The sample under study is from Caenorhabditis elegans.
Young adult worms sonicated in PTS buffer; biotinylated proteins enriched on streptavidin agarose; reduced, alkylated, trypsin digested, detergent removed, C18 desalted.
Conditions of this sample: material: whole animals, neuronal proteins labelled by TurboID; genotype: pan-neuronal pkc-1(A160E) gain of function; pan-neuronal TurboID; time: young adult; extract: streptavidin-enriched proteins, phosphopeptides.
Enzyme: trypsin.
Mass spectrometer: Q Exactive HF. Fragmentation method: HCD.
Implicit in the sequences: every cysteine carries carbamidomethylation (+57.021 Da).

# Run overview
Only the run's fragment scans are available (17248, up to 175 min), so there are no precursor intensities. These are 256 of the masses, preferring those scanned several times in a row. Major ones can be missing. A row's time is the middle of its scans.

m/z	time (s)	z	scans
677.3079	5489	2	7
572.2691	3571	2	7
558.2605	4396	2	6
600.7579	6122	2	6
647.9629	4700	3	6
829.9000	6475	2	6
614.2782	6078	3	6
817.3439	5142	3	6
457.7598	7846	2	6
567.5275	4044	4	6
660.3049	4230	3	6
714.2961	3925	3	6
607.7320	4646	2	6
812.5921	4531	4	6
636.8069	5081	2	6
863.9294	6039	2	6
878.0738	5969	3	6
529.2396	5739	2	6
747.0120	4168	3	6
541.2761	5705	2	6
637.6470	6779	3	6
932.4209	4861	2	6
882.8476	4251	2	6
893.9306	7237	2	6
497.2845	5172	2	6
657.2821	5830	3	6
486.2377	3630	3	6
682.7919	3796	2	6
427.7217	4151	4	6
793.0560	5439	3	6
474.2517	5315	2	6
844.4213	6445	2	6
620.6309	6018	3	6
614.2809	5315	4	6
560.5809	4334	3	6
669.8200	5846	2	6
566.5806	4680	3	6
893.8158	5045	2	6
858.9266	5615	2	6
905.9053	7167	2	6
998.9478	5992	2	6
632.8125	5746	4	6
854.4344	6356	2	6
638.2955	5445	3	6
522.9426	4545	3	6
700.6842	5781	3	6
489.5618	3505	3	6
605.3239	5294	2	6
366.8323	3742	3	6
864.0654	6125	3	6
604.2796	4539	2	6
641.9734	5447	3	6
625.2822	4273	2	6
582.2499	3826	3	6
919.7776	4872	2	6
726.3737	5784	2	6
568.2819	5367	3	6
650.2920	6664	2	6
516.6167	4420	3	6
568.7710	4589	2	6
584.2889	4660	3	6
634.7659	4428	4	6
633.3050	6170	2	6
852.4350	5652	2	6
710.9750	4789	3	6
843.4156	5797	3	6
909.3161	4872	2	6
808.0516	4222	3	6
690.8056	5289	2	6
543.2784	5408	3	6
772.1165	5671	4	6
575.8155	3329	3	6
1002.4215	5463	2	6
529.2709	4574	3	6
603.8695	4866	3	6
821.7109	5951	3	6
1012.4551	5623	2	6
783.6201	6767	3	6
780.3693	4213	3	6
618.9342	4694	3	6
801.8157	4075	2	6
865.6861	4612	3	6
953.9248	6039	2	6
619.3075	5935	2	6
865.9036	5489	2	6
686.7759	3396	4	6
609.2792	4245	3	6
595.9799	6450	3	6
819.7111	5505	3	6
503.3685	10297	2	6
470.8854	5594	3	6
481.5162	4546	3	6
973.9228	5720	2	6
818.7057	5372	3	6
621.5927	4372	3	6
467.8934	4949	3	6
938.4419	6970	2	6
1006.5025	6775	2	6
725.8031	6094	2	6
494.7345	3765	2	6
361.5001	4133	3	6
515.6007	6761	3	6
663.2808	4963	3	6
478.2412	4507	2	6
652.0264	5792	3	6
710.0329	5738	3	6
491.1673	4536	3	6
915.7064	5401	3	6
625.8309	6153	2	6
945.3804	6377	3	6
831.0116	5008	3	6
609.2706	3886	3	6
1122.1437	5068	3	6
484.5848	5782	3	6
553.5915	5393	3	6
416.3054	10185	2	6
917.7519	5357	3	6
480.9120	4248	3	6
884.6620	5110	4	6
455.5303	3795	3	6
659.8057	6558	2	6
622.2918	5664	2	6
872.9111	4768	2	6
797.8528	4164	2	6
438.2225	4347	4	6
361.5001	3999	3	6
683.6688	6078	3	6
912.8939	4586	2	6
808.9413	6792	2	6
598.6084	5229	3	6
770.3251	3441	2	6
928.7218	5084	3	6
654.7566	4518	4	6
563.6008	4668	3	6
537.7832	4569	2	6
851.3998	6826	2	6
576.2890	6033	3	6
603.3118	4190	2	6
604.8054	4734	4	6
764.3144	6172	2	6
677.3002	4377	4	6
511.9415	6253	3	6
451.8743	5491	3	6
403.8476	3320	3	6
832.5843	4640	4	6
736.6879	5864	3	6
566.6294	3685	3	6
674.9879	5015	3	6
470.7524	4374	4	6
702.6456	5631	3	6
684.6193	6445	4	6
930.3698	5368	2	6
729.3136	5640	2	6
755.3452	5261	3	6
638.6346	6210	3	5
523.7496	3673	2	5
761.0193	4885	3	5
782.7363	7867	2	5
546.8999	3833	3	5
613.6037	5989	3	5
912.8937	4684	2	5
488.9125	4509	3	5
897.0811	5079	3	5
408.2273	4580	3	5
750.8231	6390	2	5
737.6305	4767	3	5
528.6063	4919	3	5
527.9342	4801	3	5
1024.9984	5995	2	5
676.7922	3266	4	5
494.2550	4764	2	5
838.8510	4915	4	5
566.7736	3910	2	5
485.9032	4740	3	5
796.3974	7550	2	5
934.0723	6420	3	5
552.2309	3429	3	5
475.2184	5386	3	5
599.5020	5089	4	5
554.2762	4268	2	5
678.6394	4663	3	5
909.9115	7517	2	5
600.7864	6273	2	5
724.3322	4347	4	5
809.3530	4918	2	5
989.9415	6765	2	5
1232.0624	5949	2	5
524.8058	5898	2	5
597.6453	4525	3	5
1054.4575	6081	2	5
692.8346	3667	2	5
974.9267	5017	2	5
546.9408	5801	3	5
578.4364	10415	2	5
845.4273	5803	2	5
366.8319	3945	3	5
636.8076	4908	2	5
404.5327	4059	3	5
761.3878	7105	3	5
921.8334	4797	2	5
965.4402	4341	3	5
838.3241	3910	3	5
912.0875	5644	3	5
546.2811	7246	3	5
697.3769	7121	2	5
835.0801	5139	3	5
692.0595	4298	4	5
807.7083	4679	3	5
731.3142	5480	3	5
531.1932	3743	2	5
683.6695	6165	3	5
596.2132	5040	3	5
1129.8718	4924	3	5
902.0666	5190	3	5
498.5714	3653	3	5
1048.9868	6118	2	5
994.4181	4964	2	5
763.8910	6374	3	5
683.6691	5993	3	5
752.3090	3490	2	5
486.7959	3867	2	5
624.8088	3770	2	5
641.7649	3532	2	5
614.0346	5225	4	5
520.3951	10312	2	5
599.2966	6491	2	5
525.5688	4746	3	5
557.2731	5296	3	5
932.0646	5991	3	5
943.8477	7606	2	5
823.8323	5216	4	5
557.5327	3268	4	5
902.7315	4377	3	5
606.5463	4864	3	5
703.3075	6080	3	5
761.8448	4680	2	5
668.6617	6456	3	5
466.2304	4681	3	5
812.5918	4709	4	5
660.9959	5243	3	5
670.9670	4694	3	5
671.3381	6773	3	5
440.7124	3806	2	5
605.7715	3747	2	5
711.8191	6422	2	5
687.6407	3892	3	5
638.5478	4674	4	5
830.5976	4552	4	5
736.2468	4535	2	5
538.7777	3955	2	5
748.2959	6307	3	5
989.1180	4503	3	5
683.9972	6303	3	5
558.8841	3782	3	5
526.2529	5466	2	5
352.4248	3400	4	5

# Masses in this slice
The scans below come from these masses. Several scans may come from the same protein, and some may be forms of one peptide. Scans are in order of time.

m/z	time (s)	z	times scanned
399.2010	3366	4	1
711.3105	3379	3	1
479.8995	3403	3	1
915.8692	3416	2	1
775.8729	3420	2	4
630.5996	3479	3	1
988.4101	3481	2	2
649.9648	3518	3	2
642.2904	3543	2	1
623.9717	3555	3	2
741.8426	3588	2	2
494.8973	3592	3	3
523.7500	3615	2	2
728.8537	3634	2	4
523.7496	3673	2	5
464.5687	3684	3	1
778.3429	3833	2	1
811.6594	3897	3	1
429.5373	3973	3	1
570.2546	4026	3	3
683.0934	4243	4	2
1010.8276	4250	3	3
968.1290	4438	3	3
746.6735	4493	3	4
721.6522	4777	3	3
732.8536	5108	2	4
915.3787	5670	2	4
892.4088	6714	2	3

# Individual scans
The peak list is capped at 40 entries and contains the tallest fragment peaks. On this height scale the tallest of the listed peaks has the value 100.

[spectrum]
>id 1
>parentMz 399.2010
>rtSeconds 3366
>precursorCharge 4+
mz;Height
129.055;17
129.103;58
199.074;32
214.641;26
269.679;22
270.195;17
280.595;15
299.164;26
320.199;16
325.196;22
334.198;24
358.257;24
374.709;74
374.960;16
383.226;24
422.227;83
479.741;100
Top candidate: RLAS[+79.9663]KDSNVDRPR - 90%
Source protein: Not3 domain-containing protein (ntl-3, G5EFX8)
Fragment matches: 214.641 y3++, 422.227 y7++, 479.741 y8++, 270.195 b2, 269.679 b5-H3PO4++, 374.709 prec-H3PO4++++, 374.960 prec-H3PO4++++ isotope

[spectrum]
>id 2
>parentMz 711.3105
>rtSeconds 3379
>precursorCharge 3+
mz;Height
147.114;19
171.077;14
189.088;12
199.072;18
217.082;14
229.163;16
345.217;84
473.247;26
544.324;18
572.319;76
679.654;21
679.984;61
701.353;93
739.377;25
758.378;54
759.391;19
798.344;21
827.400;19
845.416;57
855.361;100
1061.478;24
Top candidate: RSQTVEGSTDSEGGGGTT[+79.9663]PTK - 80%; or RSQTVEGSTDSEGGGGT[+79.9663]TPTK - 20%
Source protein: Triple functional domain protein (unc-73, H2KYM4)
Fragment matches (top candidate): 147.114 y1, 345.217 y3, 798.344 y8, 855.361 y9, 473.247 b4, 572.319 b5, 701.353 b6, 758.378 b7, 845.416 b8, 1061.478 b10, 827.400 b8-H2O, 544.324 a5, 171.077 internal ST-H2O, 189.088 internal ST, 199.072 internal TD-H2O, 217.082 internal TD

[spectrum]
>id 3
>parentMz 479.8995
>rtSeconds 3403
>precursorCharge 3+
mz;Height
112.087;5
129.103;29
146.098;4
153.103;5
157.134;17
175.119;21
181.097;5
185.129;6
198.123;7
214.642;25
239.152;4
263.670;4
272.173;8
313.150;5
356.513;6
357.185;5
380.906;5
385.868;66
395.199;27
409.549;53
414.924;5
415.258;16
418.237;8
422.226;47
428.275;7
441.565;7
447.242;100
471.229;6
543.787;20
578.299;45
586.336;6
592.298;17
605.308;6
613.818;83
Top candidate: LAS[+79.9663]KDSNVDRPR - 99%
Source protein: Not3 domain-containing protein (ntl-3, G5EFX8)
Fragment matches: 175.119 y1, 272.173 y2, 428.275 y3, 214.642 y3++, 422.226 y7++, 543.787 y9++, 185.129 b2, 471.229 y8-NH3++, 578.299 y10-H3PO4++, 613.818 y11-H3PO4++, 157.134 a2, 447.242 prec-H3PO4+++, 112.087 Imm-R-NH3

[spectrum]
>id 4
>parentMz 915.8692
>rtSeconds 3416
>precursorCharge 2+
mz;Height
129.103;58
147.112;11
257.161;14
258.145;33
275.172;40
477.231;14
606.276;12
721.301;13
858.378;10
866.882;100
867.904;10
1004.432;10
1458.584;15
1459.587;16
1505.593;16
Top candidate: KVEENEVS[+79.9663]DDESDQK - 99%
Source protein: Serum response factor-binding protein 1 (CELE_F18C12.3, G5EFM7)
Fragment matches: 147.112 y1, 275.172 y2, 477.231 y4, 606.276 y5, 721.301 y6, 129.103 y1-H2O, 257.161 y2-H2O, 258.145 y2-NH3, 1505.593 y13-H3PO4, 1458.584 b13-H3PO4, 866.882 prec-H3PO4++, 1459.587 b13-H3PO4 isotope

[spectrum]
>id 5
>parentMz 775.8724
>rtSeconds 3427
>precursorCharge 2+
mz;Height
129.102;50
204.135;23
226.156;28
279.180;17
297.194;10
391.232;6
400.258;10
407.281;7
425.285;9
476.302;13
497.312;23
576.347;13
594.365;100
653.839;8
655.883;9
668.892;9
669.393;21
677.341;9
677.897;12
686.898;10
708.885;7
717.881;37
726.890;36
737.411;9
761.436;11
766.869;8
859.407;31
Top candidate: KPAKS[+79.9663]PTS[+79.9663]PPPVGK - 90%
Source protein: a variant or close relative of Triple functional domain protein (unc-73, H2KYM4)
Fragment matches: 204.135 y2, 400.258 y4, 497.312 y5, 594.365 y6, 226.156 b2, 297.194 b3, 425.285 b4, 129.102 y1-H2O, 279.180 b3-H2O, 407.281 b4-H2O, 859.407 b8-H3PO4, 653.839 b13-H3PO4++, 726.890 prec-H3PO4++, 766.869 prec-H2O++

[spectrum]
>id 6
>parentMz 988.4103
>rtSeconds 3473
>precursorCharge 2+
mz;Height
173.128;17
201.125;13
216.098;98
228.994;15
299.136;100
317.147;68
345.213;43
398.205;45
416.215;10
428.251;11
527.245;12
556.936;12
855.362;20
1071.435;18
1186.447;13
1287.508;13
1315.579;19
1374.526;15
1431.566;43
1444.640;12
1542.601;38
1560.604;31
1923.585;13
Top candidate: SQTVEGSTDSEGGGGTT[+79.9663]PTK - 95%; or SQTVEGSTDSEGGGGT[+79.9663]TPTK - 5%
Source protein: Triple functional domain protein (unc-73, H2KYM4)
Fragment matches (top candidate): 345.213 y3, 855.362 y9, 1071.435 y11, 1287.508 y13, 1431.566 y15, 1560.604 y16, 216.098 b2, 317.147 b3, 416.215 b4, 428.251 y4-H3PO4, 1542.601 y16-H2O, 299.136 b3-H2O, 398.205 b4-H2O, 527.245 b5-H2O, 173.128 internal TV-CO, 201.125 internal TV

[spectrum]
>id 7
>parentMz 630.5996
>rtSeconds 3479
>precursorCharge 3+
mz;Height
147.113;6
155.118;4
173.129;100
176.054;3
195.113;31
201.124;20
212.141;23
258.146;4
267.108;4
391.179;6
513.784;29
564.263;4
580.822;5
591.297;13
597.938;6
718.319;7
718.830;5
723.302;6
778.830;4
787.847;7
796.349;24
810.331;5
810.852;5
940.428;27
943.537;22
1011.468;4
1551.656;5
Top candidate: TVSS[+79.9663]GTEHAPDHANMQK - 45%; or TVS[+79.9663]SGTEHAPDHANMQK - 40%
Source protein: Globin-like protein 6 (glb-6, Q18086)
Fragment matches (top candidate): 147.113 y1, 591.297 y5, 940.428 y8, 1011.468 y9, 718.319 y13++, 201.124 b2, 258.146 y2-NH3, 796.349 y15-H3PO4++, 391.179 b8-H3PO4++, 173.129 a2, 597.938 prec-H3PO4+++, 267.108 internal EH

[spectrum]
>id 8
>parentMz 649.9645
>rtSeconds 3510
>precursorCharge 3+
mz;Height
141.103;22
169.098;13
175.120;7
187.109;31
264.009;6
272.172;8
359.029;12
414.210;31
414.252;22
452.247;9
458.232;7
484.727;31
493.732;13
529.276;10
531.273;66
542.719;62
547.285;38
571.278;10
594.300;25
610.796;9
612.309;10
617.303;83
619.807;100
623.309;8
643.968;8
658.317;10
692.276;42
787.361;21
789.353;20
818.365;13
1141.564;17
Top candidate: RTSS[+79.9663]PTPPEKEEDAAPR - 70%; or RTS[+79.9663]SPTPPEKEEDAAPR - 15%; or RT[+79.9663]SSPTPPEKEEDAAPR - 10%
Source protein: 5'-3' exoribonuclease 1 (xrn-1, Q9BHK7)
Fragment matches (top candidate): 175.120 y1, 272.172 y2, 414.252 y4, 529.276 y5, 658.317 y6, 787.361 y7, 458.232 y8++, 1141.564 y10, 571.278 y10++, 619.807 y11++, 610.796 y11-H2O++, 414.210 b4-H3PO4, 612.309 b6-H3PO4, 692.276 b6-H2O, 617.303 prec-H3PO4+++, 643.968 prec-H2O+++, 141.103 internal AP-CO, 169.098 internal AP

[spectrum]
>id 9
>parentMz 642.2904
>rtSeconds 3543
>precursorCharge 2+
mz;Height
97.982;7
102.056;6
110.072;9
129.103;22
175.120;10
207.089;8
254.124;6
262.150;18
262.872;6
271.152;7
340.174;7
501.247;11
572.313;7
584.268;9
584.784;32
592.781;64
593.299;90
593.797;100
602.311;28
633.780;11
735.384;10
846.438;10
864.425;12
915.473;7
Top candidate: NRS[+79.9663]PSVDSVSR - 85%
Source protein: Poly(A) RNA polymerase gld-2 (gld-2, O17087)
Fragment matches: 175.120 y1, 262.150 y2, 846.438 y8, 271.152 b2, 254.124 b2-NH3, 340.174 b3-H3PO4, 593.299 prec-H3PO4++, 633.780 prec-NH3++, 593.797 prec-H3PO4++ isotope

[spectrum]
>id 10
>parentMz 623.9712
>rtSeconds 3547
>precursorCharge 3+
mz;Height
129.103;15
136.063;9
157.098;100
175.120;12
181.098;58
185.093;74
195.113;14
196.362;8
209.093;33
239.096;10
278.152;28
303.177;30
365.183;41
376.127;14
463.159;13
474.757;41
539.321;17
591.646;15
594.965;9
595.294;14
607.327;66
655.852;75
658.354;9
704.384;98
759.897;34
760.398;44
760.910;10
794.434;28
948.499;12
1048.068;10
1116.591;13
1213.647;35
Top candidate: SPPT[+79.9663]PPPPAPGPHKEQR - 90%; or S[+79.9663]PPTPPPPAPGPHKEQR - 10%
Source protein: GBD/FH3 domain-containing protein (frl-1, A0A7R9SVK3)
Fragment matches (top candidate): 175.120 y1, 303.177 y2, 794.434 y6, 948.499 y8, 474.757 y8++, 1116.591 y10, 1213.647 y11, 607.327 y11++, 655.852 y12++, 704.384 y13++, 594.965 y16+++, 185.093 b2, 463.159 b4, 365.183 b4-H3PO4, 157.098 a2, 195.113 internal PP, 376.127 internal PPT[+79.9663], 595.294 y16+++ isotope

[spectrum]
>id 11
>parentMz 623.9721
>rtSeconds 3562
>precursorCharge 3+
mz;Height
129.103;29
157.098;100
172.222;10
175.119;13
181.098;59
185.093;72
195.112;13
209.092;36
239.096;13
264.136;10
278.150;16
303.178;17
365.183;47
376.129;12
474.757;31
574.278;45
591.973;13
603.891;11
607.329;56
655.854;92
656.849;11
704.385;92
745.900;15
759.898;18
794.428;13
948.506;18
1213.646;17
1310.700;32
The same precursor as scan 10 and at about the same time. The peaks in common include scan 10's y2, y6, y8, y8++, y11, y11++, y12++ and y13++.
Top candidate: SPPT[+79.9663]PPPPAPGPHKEQR - 98%
Source protein: GBD/FH3 domain-containing protein (frl-1, A0A7R9SVK3)
Fragment matches: 175.119 y1, 303.178 y2, 794.428 y6, 948.506 y8, 474.757 y8++, 1213.646 y11, 607.329 y11++, 1310.700 y12, 655.854 y12++, 704.385 y13++, 185.093 b2, 745.900 y14-H3PO4++, 264.136 b3-H2O, 365.183 b4-H3PO4, 157.098 a2, 195.112 internal PP, 376.129 internal PPT[+79.9663]

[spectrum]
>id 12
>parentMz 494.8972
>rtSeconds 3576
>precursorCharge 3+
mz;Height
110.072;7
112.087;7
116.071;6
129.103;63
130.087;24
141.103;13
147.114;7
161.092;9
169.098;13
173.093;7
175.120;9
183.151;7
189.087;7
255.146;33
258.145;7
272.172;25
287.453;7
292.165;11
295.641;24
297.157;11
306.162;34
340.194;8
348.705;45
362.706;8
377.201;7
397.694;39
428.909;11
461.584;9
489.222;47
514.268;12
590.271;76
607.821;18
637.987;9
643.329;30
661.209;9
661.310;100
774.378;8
Top candidate: TSKQS[+79.9663]PLATGCPR - 65%; or TS[+79.9663]KQSPLATGCPR - 20%; or T[+79.9663]SKQSPLATGCPR - 10%
Source protein: Globin-like protein 6 (glb-6, Q18086)
Fragment matches (top candidate): 175.120 y1, 272.172 y2, 489.222 y4, 590.271 y5, 295.641 y5++, 661.310 y6, 189.087 b2, 255.146 y2-NH3, 514.268 b5-H3PO4, 306.162 b6-H3PO4++, 362.706 b7-H3PO4++, 161.092 a2, 173.093 internal AT, 112.087 Imm-R-NH3

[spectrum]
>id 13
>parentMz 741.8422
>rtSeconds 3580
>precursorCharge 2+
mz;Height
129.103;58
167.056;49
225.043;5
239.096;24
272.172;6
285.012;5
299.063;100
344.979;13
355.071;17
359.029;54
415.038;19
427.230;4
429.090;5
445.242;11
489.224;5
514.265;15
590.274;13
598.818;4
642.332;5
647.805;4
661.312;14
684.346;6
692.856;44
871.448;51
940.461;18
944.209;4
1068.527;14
Top candidate: TSKQS[+79.9663]PLATGCPR - 99%
Source protein: Globin-like protein 6 (glb-6, Q18086)
Fragment matches: 272.172 y2, 489.224 y4, 590.274 y5, 661.312 y6, 871.448 y8, 647.805 y11++, 445.242 b4, 1068.527 y10-H3PO4, 598.818 y11-H3PO4++, 642.332 y12-H3PO4++, 427.230 b4-H2O, 514.265 b5-H3PO4, 692.856 prec-H3PO4++

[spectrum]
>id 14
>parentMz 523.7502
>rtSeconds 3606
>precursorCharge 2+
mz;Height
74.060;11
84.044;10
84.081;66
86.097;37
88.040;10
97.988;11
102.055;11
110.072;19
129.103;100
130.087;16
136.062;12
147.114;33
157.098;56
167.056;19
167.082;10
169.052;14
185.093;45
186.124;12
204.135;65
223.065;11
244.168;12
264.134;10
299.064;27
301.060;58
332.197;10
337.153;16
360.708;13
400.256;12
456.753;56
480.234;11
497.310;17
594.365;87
Relative to scan 5, the neutral mass is about 504.24 Da lighter. Recurring here: scan 5's y2, y4, y5 and y6.
Top candidate: SPTS[+79.9663]PPPVGK - 90%
Source protein: a variant or close relative of Triple functional domain protein (unc-73, H2KYM4)
Fragment matches: 147.114 y1, 204.135 y2, 400.256 y4, 497.310 y5, 594.365 y6, 480.234 y9++, 185.093 b2, 129.103 y1-H2O, 130.087 y1-NH3, 186.124 y2-H2O, 332.197 y7-H3PO4++, 167.082 b2-H2O, 157.098 a2, 74.060 Imm-T, 84.081 Imm-K-NH3

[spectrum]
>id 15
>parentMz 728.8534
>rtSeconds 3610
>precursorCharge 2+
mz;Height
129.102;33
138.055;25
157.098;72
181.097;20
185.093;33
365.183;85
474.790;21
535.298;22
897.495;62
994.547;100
Relative to scan 11, the neutral mass is about 413.20 Da lighter. Recurring here: that scan's b2. Shifted by that mass: scan 11's y8 to 535.298 (y5 here), y12 to 897.495 (y9 here).
Top candidate: SPPT[+79.9663]PPPPAPGPHK - 85%; or S[+79.9663]PPTPPPPAPGPHK - 5%
Source protein: GBD/FH3 domain-containing protein (frl-1, A0A7R9SVK3)
Fragment matches (top candidate): 535.298 y5, 897.495 y9, 994.547 y10, 185.093 b2, 129.102 y1-H2O, 365.183 b4-H3PO4, 157.098 a2

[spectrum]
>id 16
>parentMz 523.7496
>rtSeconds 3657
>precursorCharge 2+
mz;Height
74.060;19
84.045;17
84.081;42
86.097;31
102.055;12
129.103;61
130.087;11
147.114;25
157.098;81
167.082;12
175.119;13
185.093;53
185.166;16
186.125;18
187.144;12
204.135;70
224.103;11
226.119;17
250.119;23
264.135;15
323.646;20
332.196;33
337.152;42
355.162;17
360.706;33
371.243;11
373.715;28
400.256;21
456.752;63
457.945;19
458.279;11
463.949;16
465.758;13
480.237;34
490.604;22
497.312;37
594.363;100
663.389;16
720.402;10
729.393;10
Same precursor as scan 14. Shared peaks include that scan's b2, y1, y2, y4, y5, y6 and y9++.
Top candidate: SPTS[+79.9663]PPPVGK - 99%
Source protein: a variant or close relative of Triple functional domain protein (unc-73, H2KYM4)
Fragment matches: 147.114 y1, 204.135 y2, 400.256 y4, 497.312 y5, 594.363 y6, 480.237 y9++, 185.093 b2, 129.103 y1-H2O, 130.087 y1-NH3, 186.125 y2-H2O, 663.389 y7-H3PO4, 332.196 y7-H3PO4++, 167.082 b2-H2O, 355.162 b4-H3PO4, 157.098 a2, 74.060 Imm-T, 84.081 Imm-K-NH3

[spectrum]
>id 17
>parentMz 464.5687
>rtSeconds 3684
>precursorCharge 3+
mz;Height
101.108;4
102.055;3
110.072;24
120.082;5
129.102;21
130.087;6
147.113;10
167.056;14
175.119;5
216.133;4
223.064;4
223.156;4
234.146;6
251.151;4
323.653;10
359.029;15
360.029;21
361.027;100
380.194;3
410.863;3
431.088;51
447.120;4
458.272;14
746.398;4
Top candidate: HIEEHLVQGDSK - 90%
Source protein: Acetoacetyl-CoA synthetase (sur-5, Q21166)
Fragment matches: 147.113 y1, 234.146 y2, 251.151 b2, 380.194 b3, 323.653 b5++, 129.102 y1-H2O, 130.087 y1-NH3, 216.133 y2-H2O, 223.156 a2, 101.108 Imm-K, 102.055 Imm-E, 110.072 Imm-H

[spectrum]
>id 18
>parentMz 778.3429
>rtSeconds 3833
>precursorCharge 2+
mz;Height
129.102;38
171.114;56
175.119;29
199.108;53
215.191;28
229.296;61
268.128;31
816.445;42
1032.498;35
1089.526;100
Top candidate: TPS[+79.9663]TGSESLQNQAR - 75%; or T[+79.9663]PSTGSESLQNQAR - 5%; or TPST[+79.9663]GSESLQNQAR - 5%
Source protein: PDZ domain-containing protein (mpz-1, G5ECZ8)
Fragment matches (top candidate): 175.119 y1, 816.445 y7, 1032.498 y9, 1089.526 y10, 199.108 b2, 268.128 b3-H3PO4, 171.114 a2

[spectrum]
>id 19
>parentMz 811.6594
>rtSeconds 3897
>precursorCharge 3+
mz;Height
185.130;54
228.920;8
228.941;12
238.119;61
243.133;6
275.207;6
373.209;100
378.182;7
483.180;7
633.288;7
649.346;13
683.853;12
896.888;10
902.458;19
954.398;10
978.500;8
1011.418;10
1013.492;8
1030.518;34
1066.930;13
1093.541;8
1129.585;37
Top candidate: ALENDS[+79.9663]DEDVGDDGKEEEMKK - 90%
Source protein: TFIIS central domain-containing protein (CELE_F59E12.9, O01900)
Fragment matches: 275.207 y2, 978.500 y8, 1093.541 y9, 633.288 y11++, 185.130 b2, 896.888 y16-H3PO4++, 954.398 y17-H3PO4++, 1011.418 y18-H3PO4++

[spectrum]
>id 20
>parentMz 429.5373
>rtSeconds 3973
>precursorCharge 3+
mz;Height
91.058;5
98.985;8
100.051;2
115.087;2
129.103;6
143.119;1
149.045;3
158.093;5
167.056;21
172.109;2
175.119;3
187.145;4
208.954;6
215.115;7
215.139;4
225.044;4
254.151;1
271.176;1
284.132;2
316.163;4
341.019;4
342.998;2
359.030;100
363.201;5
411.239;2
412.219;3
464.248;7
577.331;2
Top candidate: AKS[+79.9663]DIDLTSTR - 90%
Source protein: PDZ domain-containing protein (mpz-1, G5ECZ8)
Fragment matches: 175.119 y1, 363.201 y3, 464.248 y4, 577.331 y5, 158.093 y1-NH3

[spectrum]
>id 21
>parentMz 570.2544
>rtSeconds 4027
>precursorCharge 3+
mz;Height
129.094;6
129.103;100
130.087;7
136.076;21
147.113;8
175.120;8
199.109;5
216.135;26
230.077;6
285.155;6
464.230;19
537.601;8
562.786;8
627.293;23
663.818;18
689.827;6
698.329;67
Top candidate: SKS[+79.9663]SDRGGGGIYGTMR - 85%
Source protein: FERM domain-containing protein (tln-1, G5EGK1)
Fragment matches: 175.120 y1, 464.230 y4, 627.293 y5, 562.786 y11++, 663.818 y13++, 216.135 b2, 698.329 y14-H3PO4++, 199.109 b2-NH3, 285.155 b3-H3PO4, 537.601 prec-H3PO4+++, 136.076 Imm-Y

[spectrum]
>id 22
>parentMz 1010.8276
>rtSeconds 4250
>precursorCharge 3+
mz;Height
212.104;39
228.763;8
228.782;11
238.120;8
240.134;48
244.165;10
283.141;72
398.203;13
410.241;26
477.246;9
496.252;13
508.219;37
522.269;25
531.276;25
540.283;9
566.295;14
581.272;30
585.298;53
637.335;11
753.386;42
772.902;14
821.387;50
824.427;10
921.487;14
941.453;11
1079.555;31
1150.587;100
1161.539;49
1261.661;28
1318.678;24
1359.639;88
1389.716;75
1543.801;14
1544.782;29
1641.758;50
Top candidate: KAQDAAPAPASAAPAAPNAPTPTAQQQPS[+79.9663]PK - 90%
Source protein: Ribosome-binding protein 1 (tcc-1, Q9GRZ9)
Fragment matches: 244.165 y2, 508.219 y4, 1161.539 y10, 581.272 y10++, 1359.639 y12, 1641.758 y15, 821.387 y15++, 585.298 b6, 753.386 b8, 921.487 b10, 1079.555 b12, 540.283 b12++, 1150.587 b13, 1318.678 b15, 1389.716 b16, 410.241 y4-H3PO4, 1261.661 y12-H3PO4, 1543.801 y15-H3PO4, 496.252 b5-H2O, 531.276 b12-H2O++, 212.104 internal PN, 240.134 internal AAP, 283.141 internal APN, 398.203 internal PTAQ, 522.269 internal PAAPNA

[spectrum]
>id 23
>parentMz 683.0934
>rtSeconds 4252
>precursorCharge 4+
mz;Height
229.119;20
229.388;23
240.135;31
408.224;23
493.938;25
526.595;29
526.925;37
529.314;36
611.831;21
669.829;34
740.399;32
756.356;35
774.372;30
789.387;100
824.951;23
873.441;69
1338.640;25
Top candidate: VESTQASAPIPAPAAPTTQKSS[+79.9663]PKER - 35%; or VESTQASAPIPAPAAPTTQKS[+79.9663]SPKER - 10%; or VESTQASAPIPAPAAPTT[+79.9663]QKSSPKER - 5%; or VESTQASAPIPAPAAPT[+79.9663]TQKSSPKER - 5%
Source protein: Ribosome-binding protein 1 (tcc-1, Q9GRZ9), if the peptide is right
Fragment matches (top candidate): 529.314 y4, 1338.640 y11, 669.829 y11++, 789.387 y14++, 526.595 y14+++, 873.441 y16++, 229.119 b2, 774.372 b8, 740.399 y14-H3PO4++, 756.356 b8-H2O, 240.135 internal APA, 408.224 internal PAPAA, 526.925 y14+++ isotope

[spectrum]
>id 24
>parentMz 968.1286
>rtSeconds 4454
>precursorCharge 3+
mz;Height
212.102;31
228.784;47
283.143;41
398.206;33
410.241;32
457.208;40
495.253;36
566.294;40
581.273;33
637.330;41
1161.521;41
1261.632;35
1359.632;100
Against scan 22, this peptide measures about 128.10 Da lighter. Recurring here: scan 22's y10, y10++ and y12. Shifted by that mass: scan 22's b6 to 457.208 (b5 here), b16 to 1261.632 (b15 here).
Top candidate: AQDAAPAPASAAPAAPNAPTPTAQQQPS[+79.9663]PK - 60%
Source protein: Ribosome-binding protein 1 (tcc-1, Q9GRZ9), if the peptide is right
Fragment matches: 1161.521 y10, 581.273 y10++, 1359.632 y12, 457.208 b5, 1261.632 b15, 410.241 y4-H3PO4, 212.102 internal PN, 283.143 internal APN, 398.206 internal PTAQ

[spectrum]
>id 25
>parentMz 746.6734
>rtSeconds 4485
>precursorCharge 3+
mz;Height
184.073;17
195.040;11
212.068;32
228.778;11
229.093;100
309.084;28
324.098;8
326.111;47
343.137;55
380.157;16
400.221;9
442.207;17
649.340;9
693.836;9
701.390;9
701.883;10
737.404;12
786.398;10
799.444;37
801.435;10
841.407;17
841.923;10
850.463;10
Top candidate: NNNVQAIS[+79.9663]LHST[+79.9663]PDRNVAK - 50%; or NNNVQAISLHS[+79.9663]T[+79.9663]PDRNVAK - 25%; or NNNVQAIS[+79.9663]LHS[+79.9663]TPDRNVAK - 15%
Source protein: Neurotransmitter-gated ion-channel ligand-binding domain-containing protein (lgc-30, O61216)
Fragment matches (top candidate): 799.444 y7, 400.221 y7++, 229.093 b2, 343.137 b3, 442.207 b4, 693.836 y12-H3PO4++, 212.068 b2-NH3, 326.111 b3-NH3

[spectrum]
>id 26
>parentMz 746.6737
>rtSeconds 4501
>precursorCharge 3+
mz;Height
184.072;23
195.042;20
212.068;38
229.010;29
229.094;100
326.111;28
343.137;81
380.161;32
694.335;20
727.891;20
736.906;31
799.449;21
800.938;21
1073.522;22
Top candidate: NNNVQAIS[+79.9663]LHST[+79.9663]PDRNVAK - 25%; or NNNVQAISLHS[+79.9663]T[+79.9663]PDRNVAK - 20%; or NNNVQAIS[+79.9663]LHS[+79.9663]TPDRNVAK - 10%
Source protein: Neurotransmitter-gated ion-channel ligand-binding domain-containing protein (lgc-30, O61216), if the peptide is right
Fragment matches (top candidate): 799.449 y7, 229.094 b2, 343.137 b3, 212.068 b2-NH3, 326.111 b3-NH3

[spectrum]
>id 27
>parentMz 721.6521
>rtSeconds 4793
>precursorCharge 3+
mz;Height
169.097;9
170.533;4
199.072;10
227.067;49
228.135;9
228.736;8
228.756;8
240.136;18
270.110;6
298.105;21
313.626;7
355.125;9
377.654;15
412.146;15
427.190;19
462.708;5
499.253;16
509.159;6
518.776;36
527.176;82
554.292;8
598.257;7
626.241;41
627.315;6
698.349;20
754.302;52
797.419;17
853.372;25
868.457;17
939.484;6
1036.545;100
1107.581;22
Top candidate: no peptide assigned

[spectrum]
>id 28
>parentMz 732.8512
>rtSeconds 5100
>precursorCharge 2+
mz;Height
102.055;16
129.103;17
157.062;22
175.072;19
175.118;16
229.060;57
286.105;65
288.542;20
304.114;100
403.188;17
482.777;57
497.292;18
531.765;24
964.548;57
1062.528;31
Top candidate: SSEVPPSIS[+79.9663]PSGIK - 40%; or SSEVPPSISPS[+79.9663]GIK - 10%; or SSEVPPS[+79.9663]ISPSGIK - 5%
Source protein: PDZ domain-containing protein (mpz-1, G5ECZ8), if the peptide is right
Fragment matches (top candidate): 1062.528 y10, 531.765 y10++, 175.072 b2, 304.114 b3, 403.188 b4, 129.103 y1-H2O, 964.548 y10-H3PO4, 482.777 y10-H3PO4++, 157.062 b2-H2O, 286.105 b3-H2O, 102.055 Imm-E

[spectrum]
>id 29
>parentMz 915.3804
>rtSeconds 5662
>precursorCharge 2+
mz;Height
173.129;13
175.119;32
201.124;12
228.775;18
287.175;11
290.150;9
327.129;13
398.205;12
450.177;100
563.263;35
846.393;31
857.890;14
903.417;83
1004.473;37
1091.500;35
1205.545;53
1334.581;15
Top candidate: SIS[+79.9663]QENSTGPWICDR - 95%
Source protein: RanBP2-type domain-containing protein (CELE_Y119C1A.1, Q9N582)
Fragment matches: 175.119 y1, 290.150 y2, 450.177 y3, 563.263 y4, 846.393 y6, 903.417 y7, 1004.473 y8, 1091.500 y9, 1205.545 y10, 1334.581 y11, 201.124 b2, 398.205 b4-H3PO4, 173.129 a2

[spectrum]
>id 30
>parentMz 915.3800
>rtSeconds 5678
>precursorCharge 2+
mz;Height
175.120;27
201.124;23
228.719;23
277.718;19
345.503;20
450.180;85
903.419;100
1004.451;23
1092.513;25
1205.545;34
Same precursor as scan 29 and at about the same time. Shared peaks include scan 29's b2, y1, y3, y7 and y10.
Top candidate: SIS[+79.9663]QENSTGPWICDR - 85%
Source protein: RanBP2-type domain-containing protein (CELE_Y119C1A.1, Q9N582)
Fragment matches: 175.120 y1, 450.180 y3, 903.419 y7, 1205.545 y10, 201.124 b2

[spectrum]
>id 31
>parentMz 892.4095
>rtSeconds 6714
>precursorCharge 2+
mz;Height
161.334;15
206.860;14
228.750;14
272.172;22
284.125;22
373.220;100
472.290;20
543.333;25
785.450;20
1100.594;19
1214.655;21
Top candidate: S[+79.9663]VDSTNSDLLEAVTPR - 85%; or SVDS[+79.9663]TNSDLLEAVTPR - 10%
Source protein: Globin-like protein 6 (glb-6, Q18086)
Fragment matches (top candidate): 272.172 y2, 373.220 y3, 472.290 y4, 543.333 y5, 785.450 y7, 1100.594 y10, 1214.655 y11, 284.125 b3-H3PO4

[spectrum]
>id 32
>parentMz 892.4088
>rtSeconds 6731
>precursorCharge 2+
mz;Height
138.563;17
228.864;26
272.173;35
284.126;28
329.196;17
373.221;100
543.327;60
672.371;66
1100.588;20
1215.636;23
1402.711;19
Same precursor as scan 31 and at about the same time. The peaks in common include scan 31's y2, y3 and y5.
Top candidate: S[+79.9663]VDSTNSDLLEAVTPR - 80%; or SVDS[+79.9663]TNSDLLEAVTPR - 5%
Source protein: Globin-like protein 6 (glb-6, Q18086)
Fragment matches (top candidate): 272.173 y2, 373.221 y3, 543.327 y5, 672.371 y6, 1402.711 y13, 284.126 b3-H3PO4

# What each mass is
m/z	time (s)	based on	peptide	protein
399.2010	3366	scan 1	RLAS[+79.9663]KDSNVDRPR	ntl-3
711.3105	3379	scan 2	RSQTVEGSTDSEGGGGTT[+79.9663]PTK (site uncertain)	unc-73
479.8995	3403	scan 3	LAS[+79.9663]KDSNVDRPR	ntl-3
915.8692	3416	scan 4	KVEENEVS[+79.9663]DDESDQK	Serum response factor-binding protein 1 (G5EFM7)
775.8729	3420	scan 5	KPAKS[+79.9663]PTS[+79.9663]PPPVGK	a variant or close relative of unc-73
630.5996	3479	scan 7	TVSS[+79.9663]GTEHAPDHANMQK (site uncertain)	glb-6
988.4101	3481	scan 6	SQTVEGSTDSEGGGGTT[+79.9663]PTK (site uncertain)	unc-73
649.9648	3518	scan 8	RTSS[+79.9663]PTPPEKEEDAAPR (site uncertain)	xrn-1
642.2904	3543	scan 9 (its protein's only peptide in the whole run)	NRS[+79.9663]PSVDSVSR	gld-2 (rests on one peptide)
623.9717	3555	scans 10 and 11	SPPT[+79.9663]PPPPAPGPHKEQR	frl-1
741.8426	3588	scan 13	TSKQS[+79.9663]PLATGCPR	glb-6
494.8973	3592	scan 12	TSKQS[+79.9663]PLATGCPR (site uncertain)	glb-6
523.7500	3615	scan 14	SPTS[+79.9663]PPPVGK	a variant or close relative of unc-73
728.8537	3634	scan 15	SPPT[+79.9663]PPPPAPGPHK (site uncertain)	frl-1
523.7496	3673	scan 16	SPTS[+79.9663]PPPVGK	a variant or close relative of unc-73
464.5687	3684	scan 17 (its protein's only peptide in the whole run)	HIEEHLVQGDSK	sur-5 (rests on one peptide)
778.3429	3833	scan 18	TPS[+79.9663]TGSESLQNQAR (site uncertain)	mpz-1
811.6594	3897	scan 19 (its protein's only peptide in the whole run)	ALENDS[+79.9663]DEDVGDDGKEEEMKK	TFIIS central domain-containing protein (O01900) (rests on one peptide)
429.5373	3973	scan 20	AKS[+79.9663]DIDLTSTR	mpz-1
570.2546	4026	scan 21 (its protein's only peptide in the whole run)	SKS[+79.9663]SDRGGGGIYGTMR	tln-1 (rests on one peptide)
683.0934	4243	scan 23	VESTQASAPIPAPAAPTTQKSS[+79.9663]PKER (only a guess)	tcc-1, if the peptide is right
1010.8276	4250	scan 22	KAQDAAPAPASAAPAAPNAPTPTAQQQPS[+79.9663]PK	tcc-1
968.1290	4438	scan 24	AQDAAPAPASAAPAAPNAPTPTAQQQPS[+79.9663]PK (uncertain)	tcc-1, if the peptide is right
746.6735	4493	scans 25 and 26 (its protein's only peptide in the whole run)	NNNVQAIS[+79.9663]LHST[+79.9663]PDRNVAK (site uncertain)	lgc-30 (rests on one peptide)
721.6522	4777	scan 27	unlabelled	-
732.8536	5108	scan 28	SSEVPPSIS[+79.9663]PSGIK (only a guess)	mpz-1, if the peptide is right
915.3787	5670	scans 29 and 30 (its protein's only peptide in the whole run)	SIS[+79.9663]QENSTGPWICDR	RanBP2-type domain-containing protein (Q9N582) (rests on one peptide)
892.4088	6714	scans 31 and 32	S[+79.9663]VDSTNSDLLEAVTPR (site uncertain)	glb-6

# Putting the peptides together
- Scans 1 and 3: 2 peptides of Not3 domain-containing protein (ntl-3, G5EFX8). These scans cover residues 320-332 of its 701 residues.
- Scans 2, 5, 6, 14 and 16: 4 peptides of Triple functional domain protein (unc-73, H2KYM4) or of its close relatives.
- Scans 7, 12, 13, 31 and 32: 3 peptides of Globin-like protein 6 (glb-6, Q18086). These scans cover residues 97-109, 120-135 and 143-159 of its 389 residues.
- Scans 10, 11 and 15: 2 peptides of GBD/FH3 domain-containing protein (frl-1, A0A7R9SVK3). These scans cover residues 592-608 of its 1200 residues.
- Scans 18 and 20: 2 peptides of PDZ domain-containing protein (mpz-1, G5ECZ8). These scans cover residues 801-811 and 1450-1463 of its 2422 residues. Scan 28 may belong here too.